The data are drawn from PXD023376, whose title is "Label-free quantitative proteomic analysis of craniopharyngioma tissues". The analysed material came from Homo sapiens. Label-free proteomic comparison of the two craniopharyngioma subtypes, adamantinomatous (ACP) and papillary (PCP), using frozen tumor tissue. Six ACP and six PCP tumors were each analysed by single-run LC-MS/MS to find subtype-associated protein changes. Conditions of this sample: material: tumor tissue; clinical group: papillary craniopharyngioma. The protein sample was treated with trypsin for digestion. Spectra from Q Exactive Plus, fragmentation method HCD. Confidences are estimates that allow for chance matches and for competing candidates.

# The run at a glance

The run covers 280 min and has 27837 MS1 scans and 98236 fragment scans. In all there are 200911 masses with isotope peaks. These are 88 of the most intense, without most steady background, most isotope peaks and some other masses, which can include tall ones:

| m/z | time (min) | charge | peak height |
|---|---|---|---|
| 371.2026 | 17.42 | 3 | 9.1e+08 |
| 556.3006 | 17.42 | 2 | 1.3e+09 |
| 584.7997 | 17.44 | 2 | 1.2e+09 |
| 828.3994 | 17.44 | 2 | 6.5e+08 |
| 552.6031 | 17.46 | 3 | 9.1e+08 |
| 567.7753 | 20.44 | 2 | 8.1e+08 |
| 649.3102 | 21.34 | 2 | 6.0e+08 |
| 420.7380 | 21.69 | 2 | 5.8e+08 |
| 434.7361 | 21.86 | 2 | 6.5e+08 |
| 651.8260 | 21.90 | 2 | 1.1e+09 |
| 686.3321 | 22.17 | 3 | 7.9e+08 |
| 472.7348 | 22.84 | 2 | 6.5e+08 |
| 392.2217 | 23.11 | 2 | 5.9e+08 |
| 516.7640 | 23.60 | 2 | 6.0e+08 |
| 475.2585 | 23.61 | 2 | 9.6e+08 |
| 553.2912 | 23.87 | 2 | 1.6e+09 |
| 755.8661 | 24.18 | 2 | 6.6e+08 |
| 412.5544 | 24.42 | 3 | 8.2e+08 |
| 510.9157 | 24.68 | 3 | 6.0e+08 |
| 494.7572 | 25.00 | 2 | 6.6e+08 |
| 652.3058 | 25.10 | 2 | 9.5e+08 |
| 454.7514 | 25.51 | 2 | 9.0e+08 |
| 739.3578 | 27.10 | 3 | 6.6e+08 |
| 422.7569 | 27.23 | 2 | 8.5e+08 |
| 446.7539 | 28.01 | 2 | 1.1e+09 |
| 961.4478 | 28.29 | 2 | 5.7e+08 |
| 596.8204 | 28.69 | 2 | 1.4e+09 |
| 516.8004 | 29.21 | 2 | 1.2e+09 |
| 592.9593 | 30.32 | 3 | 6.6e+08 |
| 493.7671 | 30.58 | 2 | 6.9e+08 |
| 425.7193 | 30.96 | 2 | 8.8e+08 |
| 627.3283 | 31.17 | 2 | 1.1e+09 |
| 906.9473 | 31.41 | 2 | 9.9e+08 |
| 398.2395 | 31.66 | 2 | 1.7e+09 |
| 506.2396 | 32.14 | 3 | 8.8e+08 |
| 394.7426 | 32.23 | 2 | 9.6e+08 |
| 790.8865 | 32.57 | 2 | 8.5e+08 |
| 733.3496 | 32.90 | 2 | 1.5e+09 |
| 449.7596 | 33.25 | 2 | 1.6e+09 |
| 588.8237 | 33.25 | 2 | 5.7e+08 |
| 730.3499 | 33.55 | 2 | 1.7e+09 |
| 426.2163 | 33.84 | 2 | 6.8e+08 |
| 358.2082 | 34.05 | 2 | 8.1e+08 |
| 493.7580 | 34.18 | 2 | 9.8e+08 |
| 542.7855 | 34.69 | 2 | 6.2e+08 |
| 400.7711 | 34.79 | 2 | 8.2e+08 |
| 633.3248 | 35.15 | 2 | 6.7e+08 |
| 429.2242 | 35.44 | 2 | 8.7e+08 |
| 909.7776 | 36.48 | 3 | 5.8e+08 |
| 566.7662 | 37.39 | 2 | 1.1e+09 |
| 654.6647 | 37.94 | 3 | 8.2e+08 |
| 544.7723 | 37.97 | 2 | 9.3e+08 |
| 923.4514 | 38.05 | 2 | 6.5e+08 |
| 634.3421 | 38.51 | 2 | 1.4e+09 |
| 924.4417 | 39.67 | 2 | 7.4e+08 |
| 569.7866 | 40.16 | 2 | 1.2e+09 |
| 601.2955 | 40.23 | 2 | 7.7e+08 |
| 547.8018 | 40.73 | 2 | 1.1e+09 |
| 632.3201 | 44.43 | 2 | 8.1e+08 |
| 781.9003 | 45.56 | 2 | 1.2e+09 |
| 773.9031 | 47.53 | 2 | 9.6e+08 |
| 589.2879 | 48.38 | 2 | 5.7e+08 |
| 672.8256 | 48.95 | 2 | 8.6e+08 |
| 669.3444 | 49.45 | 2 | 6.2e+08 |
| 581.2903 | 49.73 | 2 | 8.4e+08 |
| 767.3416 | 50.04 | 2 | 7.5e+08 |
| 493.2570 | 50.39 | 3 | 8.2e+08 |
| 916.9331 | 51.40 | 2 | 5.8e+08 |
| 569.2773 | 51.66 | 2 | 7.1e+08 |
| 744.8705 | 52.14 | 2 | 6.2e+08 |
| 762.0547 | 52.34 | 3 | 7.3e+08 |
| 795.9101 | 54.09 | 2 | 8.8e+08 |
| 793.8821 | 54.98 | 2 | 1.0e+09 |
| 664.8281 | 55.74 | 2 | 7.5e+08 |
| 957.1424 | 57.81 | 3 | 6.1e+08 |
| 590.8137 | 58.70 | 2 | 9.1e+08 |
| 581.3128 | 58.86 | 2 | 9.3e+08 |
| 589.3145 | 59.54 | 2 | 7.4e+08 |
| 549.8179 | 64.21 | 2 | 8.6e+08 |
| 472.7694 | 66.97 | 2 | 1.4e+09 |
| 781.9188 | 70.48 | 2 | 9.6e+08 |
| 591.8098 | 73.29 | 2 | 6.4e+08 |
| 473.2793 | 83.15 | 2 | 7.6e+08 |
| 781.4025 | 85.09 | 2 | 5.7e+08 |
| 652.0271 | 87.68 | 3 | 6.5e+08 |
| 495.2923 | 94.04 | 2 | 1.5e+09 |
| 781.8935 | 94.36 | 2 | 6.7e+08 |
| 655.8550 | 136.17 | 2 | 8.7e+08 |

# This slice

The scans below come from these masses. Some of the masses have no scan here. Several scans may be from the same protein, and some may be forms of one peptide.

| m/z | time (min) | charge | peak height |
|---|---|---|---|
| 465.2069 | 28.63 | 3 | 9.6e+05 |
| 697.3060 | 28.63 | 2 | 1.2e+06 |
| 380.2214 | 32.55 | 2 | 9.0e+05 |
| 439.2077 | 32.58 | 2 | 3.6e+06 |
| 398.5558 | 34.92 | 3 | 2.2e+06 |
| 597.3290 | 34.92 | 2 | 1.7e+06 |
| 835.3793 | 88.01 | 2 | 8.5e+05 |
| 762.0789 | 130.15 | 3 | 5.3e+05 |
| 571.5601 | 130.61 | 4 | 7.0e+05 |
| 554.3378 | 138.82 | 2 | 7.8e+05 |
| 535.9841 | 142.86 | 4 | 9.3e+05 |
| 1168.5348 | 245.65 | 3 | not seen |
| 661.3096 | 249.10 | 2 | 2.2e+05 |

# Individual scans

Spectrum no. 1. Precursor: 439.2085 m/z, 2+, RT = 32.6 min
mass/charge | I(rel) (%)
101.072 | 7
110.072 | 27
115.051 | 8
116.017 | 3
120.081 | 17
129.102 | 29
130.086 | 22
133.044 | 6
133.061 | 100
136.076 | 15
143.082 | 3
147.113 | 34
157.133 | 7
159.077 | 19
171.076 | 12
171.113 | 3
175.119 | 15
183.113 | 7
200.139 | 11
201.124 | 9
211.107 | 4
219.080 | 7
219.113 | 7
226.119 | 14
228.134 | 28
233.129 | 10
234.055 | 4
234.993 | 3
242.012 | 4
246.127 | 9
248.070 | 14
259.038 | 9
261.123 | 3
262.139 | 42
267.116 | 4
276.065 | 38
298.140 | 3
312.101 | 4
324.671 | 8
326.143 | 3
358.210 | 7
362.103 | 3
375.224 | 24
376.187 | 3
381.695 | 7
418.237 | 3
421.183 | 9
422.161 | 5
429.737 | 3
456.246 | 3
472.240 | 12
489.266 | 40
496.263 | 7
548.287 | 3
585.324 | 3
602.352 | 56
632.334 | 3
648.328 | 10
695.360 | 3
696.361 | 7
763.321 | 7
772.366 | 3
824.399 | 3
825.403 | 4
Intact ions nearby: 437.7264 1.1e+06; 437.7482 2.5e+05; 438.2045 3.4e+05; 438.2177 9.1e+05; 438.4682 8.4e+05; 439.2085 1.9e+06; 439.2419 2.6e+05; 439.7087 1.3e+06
Sequence: DC[Carbamidomethyl]LNLDK (0.99)
Protein: Receptor-type tyrosine-protein phosphatase C (PTPRC, P08575)
Ions assigned: 129.102 (y1-H2O); 130.086 (y1-NH3); 133.044 (immonium C(cam)); 147.113 (y1); 248.070 (a2); 262.139 (y2); 276.065 (b2); 375.224 (y3); 381.695 (y6++); 456.246 (internal LNLD); 472.240 (y4-NH3); 489.266 (y4); 585.324 (y5-NH3); 602.352 (y5)

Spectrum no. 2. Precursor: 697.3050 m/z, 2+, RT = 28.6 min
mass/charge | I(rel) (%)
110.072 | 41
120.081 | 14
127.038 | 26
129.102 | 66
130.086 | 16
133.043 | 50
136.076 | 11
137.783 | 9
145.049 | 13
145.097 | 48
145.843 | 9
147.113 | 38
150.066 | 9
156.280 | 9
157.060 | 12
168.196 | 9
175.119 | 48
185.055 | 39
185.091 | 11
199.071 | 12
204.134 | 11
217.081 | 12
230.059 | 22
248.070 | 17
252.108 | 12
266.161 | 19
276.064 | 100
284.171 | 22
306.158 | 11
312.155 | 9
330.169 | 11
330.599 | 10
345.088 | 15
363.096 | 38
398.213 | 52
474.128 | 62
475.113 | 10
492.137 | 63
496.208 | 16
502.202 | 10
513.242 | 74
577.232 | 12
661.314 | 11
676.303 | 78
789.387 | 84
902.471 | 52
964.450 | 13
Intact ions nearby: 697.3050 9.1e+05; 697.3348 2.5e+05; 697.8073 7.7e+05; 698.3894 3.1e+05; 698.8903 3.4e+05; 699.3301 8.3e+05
Sequence: C[Carbamidomethyl]DSEILYN[Deamidated]NHK (0.95) / C[Carbamidomethyl]DSEILYNN[Deamidated]HK (0.05)
Protein: Receptor-type tyrosine-protein phosphatase C (PTPRC, P08575)
Ions assigned (best match): 110.072 (immonium H); 129.102 (y1-H2O); 130.086 (y1-NH3); 133.043 (a1); 136.076 (immonium Y); 147.113 (y1); 199.071 (internal SE-H2O); 217.081 (internal SE); 248.070 (a2); 252.108 (internal NH); 266.161 (y2-H2O); 276.064 (b2); 284.171 (y2); 345.088 (b3-H2O); 363.096 (b3); 398.213 (y3); 474.128 (b4-H2O); 492.137 (b4); 496.208 (y4-NH3); 513.242 (y4); 676.303 (y5); 789.387 (y6); 902.471 (y7)

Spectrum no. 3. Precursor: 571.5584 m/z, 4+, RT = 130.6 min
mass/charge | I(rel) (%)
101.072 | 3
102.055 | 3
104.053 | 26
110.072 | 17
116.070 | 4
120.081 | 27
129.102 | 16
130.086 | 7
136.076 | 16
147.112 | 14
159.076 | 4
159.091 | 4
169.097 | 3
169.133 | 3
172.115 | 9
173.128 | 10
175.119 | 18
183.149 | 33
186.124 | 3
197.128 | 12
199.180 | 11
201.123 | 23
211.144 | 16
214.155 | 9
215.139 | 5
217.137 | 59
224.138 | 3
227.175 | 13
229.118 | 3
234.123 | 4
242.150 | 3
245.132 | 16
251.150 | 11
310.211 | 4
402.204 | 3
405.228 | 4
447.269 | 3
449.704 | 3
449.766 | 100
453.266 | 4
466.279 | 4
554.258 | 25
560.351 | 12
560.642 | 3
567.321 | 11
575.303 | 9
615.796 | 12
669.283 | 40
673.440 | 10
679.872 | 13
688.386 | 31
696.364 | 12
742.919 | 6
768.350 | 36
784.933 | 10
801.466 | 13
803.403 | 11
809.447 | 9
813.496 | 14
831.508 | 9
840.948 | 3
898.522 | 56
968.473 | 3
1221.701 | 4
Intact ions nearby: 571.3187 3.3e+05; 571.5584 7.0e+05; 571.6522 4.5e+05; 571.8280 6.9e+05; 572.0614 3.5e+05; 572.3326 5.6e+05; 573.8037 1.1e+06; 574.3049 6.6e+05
Sequence: QLMNVEPIHADILLETYKR (0.99)
Protein: Receptor-type tyrosine-protein phosphatase C (PTPRC, P08575)
Ions assigned: 101.072 (a1); 102.055 (immonium E); 104.053 (immonium M); 110.072 (immonium H); 136.076 (immonium Y); 175.119 (y1); 214.155 (a2); 224.138 (b2-H2O); 242.150 (b2); 405.228 (y6++); 453.266 (y7-NH3++); 466.279 (y3); 567.321 (y4); 615.796 (b11-H2O++); 679.872 (y11++); 696.364 (y5); 784.933 (y13++); 809.447 (y6); 840.948 (y14-NH3++); 1221.701 (y10)
Probably mixed in: MLPLLEVAEK, 2+, precursor 571.83. Ions: 147.112 (y1); 245.132 (b2); 575.303 (y5); 688.386 (y6); 801.466 (y7); 898.522 (y8)

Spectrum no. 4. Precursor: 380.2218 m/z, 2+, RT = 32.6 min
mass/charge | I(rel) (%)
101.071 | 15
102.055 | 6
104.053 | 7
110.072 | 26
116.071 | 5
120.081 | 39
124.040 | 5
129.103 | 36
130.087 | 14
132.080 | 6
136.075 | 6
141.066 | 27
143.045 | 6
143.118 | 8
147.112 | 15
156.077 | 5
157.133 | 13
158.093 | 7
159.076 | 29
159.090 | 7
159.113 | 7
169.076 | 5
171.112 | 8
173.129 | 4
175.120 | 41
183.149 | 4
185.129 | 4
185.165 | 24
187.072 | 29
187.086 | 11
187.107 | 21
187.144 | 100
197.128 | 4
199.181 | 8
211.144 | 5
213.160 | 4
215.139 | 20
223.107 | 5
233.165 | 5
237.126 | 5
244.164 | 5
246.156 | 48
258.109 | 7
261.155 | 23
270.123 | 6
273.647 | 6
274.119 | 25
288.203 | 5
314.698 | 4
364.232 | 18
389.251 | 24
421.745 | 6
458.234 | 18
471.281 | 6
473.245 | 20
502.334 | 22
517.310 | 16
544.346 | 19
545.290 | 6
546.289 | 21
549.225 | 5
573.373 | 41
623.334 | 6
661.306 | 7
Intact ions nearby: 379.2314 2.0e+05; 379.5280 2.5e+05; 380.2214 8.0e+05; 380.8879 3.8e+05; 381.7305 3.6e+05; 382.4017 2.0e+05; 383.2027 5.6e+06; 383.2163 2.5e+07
Sequence: GEAITLR (0.99)
Protein: Signal-induced proliferation-associated protein 1 (SIPA1, Q96FS4)
Ions assigned: 102.055 (immonium E); 158.093 (y1-NH3); 159.076 (a2); 175.120 (y1); 187.072 (b2); 258.109 (b3); 288.203 (y2); 389.251 (y3); 502.334 (y4); 573.373 (y5)

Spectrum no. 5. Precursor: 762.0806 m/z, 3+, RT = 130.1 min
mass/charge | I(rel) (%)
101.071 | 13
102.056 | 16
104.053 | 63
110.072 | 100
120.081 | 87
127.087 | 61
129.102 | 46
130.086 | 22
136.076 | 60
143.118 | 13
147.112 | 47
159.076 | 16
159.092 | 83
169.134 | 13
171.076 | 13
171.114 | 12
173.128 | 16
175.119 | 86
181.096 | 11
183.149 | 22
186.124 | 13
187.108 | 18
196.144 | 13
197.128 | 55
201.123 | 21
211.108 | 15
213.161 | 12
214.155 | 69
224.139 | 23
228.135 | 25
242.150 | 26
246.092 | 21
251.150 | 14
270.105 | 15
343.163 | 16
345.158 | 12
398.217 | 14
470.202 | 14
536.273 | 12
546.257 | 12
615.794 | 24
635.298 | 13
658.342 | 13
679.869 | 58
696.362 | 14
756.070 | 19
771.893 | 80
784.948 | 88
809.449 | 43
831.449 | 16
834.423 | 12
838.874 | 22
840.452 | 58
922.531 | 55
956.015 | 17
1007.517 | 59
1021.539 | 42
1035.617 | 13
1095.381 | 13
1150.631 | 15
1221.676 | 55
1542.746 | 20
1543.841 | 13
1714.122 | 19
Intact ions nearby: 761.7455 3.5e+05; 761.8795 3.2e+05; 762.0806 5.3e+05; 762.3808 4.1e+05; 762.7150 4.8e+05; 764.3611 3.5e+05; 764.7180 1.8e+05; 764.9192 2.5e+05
Sequence: QLMNVEPIHADILLETYKR selected as M+1 (0.99)
Protein: Receptor-type tyrosine-protein phosphatase C (PTPRC, P08575)
Ions assigned: 101.071 (a1); 102.056 (immonium E); 104.053 (immonium M); 110.072 (immonium H); 136.076 (immonium Y); 175.119 (y1); 214.155 (a2); 224.139 (b2-H2O); 242.150 (b2); 246.092 (internal MN); 251.150 (internal IH); 345.158 (internal MNV); 470.202 (b4-NH3); 615.794 (b11-H2O++); 679.869 (y11++); 696.362 (y5); 756.070 (parent-NH3+++); 784.948 (y13++); 809.449 (y6); 840.452 (y14-H2O++); 922.531 (y7); 956.015 (y16++); 1021.539 (y17++); 1035.617 (y8); 1150.631 (y9); 1221.676 (y10)

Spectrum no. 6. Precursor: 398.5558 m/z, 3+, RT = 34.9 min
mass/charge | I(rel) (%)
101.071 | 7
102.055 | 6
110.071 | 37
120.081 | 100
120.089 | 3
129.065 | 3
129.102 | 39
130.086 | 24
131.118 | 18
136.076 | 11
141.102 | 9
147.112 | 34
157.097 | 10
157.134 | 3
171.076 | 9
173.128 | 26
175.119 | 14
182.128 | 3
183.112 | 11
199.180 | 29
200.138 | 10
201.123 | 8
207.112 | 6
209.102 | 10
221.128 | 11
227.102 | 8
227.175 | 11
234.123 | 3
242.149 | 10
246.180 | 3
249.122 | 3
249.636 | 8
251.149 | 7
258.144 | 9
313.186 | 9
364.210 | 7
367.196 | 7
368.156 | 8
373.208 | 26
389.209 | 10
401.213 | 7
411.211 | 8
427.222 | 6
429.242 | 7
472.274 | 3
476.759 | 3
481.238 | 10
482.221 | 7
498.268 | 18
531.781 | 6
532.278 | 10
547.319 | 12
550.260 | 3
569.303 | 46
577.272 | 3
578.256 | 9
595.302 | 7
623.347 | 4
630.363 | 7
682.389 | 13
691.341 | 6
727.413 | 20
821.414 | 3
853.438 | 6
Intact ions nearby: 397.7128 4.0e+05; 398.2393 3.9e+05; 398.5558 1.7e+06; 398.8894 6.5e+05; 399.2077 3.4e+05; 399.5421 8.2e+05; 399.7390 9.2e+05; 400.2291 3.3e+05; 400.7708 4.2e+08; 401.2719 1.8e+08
Sequence: LQVTEHLPEK (0.99)
Protein: Complex I assembly factor TIMMDC1, mitochondrial (TIMMDC1, Q9NPL8)
Ions assigned: 101.071 (immonium Q); 102.055 (immonium E); 110.071 (immonium H); 129.102 (y1-H2O); 130.086 (y1-NH3); 147.112 (y1); 242.149 (b2); 258.144 (y2-H2O); 368.156 (internal TEH); 373.208 (y3); 427.222 (y7++); 476.759 (y8++); 481.238 (internal TEHL); 531.781 (y9-H2O++); 532.278 (y9-NH3++); 623.347 (y5); 691.341 (b6-NH3); 853.438 (y7)

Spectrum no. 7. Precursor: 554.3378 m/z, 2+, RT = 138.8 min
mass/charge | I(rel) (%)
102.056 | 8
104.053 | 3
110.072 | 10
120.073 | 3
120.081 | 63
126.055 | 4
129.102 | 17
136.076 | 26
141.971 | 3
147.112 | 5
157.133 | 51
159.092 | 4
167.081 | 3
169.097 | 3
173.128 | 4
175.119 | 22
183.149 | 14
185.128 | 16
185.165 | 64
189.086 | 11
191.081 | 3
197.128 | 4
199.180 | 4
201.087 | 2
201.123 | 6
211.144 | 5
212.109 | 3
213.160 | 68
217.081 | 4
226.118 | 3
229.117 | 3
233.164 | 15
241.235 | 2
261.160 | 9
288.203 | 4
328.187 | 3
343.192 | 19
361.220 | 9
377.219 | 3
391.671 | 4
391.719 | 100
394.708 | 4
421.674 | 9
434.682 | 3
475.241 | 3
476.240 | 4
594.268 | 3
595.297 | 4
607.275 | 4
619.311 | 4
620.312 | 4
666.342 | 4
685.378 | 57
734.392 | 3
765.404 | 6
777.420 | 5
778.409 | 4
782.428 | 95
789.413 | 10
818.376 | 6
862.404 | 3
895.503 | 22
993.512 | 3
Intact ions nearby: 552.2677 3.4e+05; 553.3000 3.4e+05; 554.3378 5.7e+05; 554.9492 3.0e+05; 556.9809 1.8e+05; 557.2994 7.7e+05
Sequence: VLLPPLWNR (0.99)
Protein: WD repeat- and FYVE domain-containing protein 4 (WDFY4, Q6ZS81)
Ions assigned: 159.092 (immonium W); 175.119 (y1); 183.149 (internal LP-CO); 185.165 (a2); 211.144 (internal LP); 213.160 (b2); 343.192 (y5++); 391.719 (y6++); 475.241 (y3); 685.378 (y5); 765.404 (y6-NH3); 782.428 (y6)

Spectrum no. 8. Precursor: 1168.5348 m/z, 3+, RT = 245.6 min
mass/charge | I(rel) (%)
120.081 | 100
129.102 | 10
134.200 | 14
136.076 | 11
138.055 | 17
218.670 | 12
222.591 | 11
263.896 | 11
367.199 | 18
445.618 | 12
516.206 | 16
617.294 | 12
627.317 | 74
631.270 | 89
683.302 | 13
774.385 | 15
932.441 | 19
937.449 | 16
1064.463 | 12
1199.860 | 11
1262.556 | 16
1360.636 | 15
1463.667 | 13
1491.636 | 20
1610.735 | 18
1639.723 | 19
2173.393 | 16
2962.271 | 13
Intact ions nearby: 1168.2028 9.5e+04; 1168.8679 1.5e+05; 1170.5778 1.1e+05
Sequence: RDEDAENLGNFVMFPAN[Deamidated]GNIDLMYFPYYGK selected as M+2 (0.75) / RDEDAENLGNFVMFPANGN[Deamidated]IDLMYFPYYGK selected as M+2 (0.15)
Protein: Sodium/potassium-transporting ATPase subunit beta-2 (ATP1B2, P14415)
Ions assigned (best match): 120.081 (immonium F); 129.102 (y1-H2O); 136.076 (immonium Y); 367.199 (y3); 516.206 (b4); 627.317 (y5); 774.385 (y6); 932.441 (y16++); 937.449 (y7)

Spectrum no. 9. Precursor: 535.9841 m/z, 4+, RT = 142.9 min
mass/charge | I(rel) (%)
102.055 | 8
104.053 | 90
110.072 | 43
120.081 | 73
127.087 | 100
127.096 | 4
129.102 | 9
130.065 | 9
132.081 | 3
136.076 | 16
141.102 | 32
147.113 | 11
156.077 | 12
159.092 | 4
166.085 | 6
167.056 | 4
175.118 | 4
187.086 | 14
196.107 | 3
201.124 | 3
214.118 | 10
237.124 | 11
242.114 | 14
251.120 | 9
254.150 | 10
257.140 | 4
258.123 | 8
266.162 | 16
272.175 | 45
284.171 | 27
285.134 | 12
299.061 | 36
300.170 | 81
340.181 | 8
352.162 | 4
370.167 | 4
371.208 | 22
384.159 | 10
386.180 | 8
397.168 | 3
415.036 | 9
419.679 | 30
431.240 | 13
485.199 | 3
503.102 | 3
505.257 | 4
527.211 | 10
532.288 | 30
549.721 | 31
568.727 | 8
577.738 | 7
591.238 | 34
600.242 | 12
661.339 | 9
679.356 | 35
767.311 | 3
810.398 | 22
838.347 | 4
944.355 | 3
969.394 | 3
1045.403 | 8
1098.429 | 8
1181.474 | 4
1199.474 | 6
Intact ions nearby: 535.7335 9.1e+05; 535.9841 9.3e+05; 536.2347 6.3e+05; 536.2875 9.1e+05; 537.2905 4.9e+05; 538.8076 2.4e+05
Sequence: [Acetyl]-PSQM[Oxidation]EHAMETMMFTFHK (0.35) / [Acetyl]-PSQMEHAM[Oxidation]ETMMFTFHK (0.30) / [Acetyl]-PSQMEHAMETM[Oxidation]MFTFHK (0.20)
Protein: Protein S100-A10 (S100A10, P60903)
Ions assigned (best match): 102.055 (immonium E); 104.053 (immonium M); 110.072 (immonium H); 120.081 (immonium F); 129.102 (y1-H2O); 147.113 (y1); 266.162 (y2-H2O); 284.171 (y2); 340.181 (y5++); 386.180 (internal TFH); 431.240 (y3); 532.288 (y4); 679.356 (y5); 810.398 (y6)

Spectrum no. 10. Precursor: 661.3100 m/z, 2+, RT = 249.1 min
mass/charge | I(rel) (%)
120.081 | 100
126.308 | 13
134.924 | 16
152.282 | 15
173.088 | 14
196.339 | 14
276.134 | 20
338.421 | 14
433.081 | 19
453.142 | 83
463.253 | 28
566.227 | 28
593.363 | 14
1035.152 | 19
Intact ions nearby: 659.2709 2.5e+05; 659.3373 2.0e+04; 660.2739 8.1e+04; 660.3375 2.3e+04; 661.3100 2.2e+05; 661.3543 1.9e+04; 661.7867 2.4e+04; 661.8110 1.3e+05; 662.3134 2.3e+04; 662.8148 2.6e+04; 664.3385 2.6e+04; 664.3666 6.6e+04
Sequence: unknown

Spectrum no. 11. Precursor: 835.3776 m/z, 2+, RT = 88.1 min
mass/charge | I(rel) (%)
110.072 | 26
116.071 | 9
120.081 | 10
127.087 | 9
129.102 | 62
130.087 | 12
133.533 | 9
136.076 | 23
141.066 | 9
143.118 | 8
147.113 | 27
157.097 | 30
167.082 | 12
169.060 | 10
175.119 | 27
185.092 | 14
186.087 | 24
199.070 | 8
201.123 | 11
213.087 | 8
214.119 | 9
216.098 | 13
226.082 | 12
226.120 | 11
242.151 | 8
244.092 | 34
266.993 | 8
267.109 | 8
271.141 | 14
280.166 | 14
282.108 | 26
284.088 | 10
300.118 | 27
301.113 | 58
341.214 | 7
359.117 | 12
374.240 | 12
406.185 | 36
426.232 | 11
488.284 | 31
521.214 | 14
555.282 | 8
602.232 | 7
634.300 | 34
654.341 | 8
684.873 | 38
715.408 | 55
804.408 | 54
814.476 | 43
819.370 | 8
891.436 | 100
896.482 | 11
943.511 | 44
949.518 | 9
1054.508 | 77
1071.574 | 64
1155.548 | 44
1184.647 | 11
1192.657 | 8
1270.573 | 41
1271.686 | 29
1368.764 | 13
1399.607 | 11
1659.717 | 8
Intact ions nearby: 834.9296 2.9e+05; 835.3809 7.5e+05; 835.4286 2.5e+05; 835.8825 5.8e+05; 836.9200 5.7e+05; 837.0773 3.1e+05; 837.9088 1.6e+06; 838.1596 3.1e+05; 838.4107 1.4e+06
Sequence: GVNEDTYSGILDC[Carbamidomethyl]AR (0.99)
Protein: Mitochondrial glutamate carrier 1 (SLC25A22, Q9H936)
Ions assigned: 129.102 (a2); 136.076 (immonium Y); 157.097 (b2); 175.119 (y1); 271.141 (b3); 359.117 (internal NED); 406.185 (y3); 521.214 (y4); 634.300 (y5); 804.408 (y7); 891.436 (y8); 1054.508 (y9); 1155.548 (y10); 1270.573 (y11); 1399.607 (y12)

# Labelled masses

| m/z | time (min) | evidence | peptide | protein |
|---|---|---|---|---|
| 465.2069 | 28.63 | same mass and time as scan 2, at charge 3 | C[Carbamidomethyl]DSEILYN[Deamidated]NHK (site uncertain) | PTPRC |
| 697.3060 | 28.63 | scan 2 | C[Carbamidomethyl]DSEILYN[Deamidated]NHK (site uncertain) | PTPRC |
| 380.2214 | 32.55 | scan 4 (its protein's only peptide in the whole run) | GEAITLR | SIPA1 (rests on one peptide) |
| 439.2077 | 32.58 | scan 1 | DC[Carbamidomethyl]LNLDK | PTPRC |
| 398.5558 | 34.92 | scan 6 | LQVTEHLPEK | TIMMDC1 |
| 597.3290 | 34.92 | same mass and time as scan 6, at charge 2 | LQVTEHLPEK | TIMMDC1 |
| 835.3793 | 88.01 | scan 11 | GVNEDTYSGILDC[Carbamidomethyl]AR | SLC25A22 |
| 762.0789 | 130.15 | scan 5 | QLMNVEPIHADILLETYKR selected as M+1 | PTPRC |
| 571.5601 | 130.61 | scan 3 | QLMNVEPIHADILLETYKR | PTPRC |
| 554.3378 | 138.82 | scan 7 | VLLPPLWNR | WDFY4 |
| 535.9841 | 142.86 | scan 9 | [Acetyl]-PSQM[Oxidation]EHAMETMMFTFHK (site uncertain) | S100A10 |
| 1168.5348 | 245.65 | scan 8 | RDEDAENLGNFVMFPAN[Deamidated]GNIDLMYFPYYGK selected as M+2 (uncertain) | ATP1B2 |
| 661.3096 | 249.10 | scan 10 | unlabelled | - |

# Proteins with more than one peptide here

- Scans 1, 2, 3 and 5: 3 peptides of Receptor-type tyrosine-protein phosphatase C (PTPRC, P08575). These scans cover residues 367-377, 433-439 and 626-644 of its 1306 residues.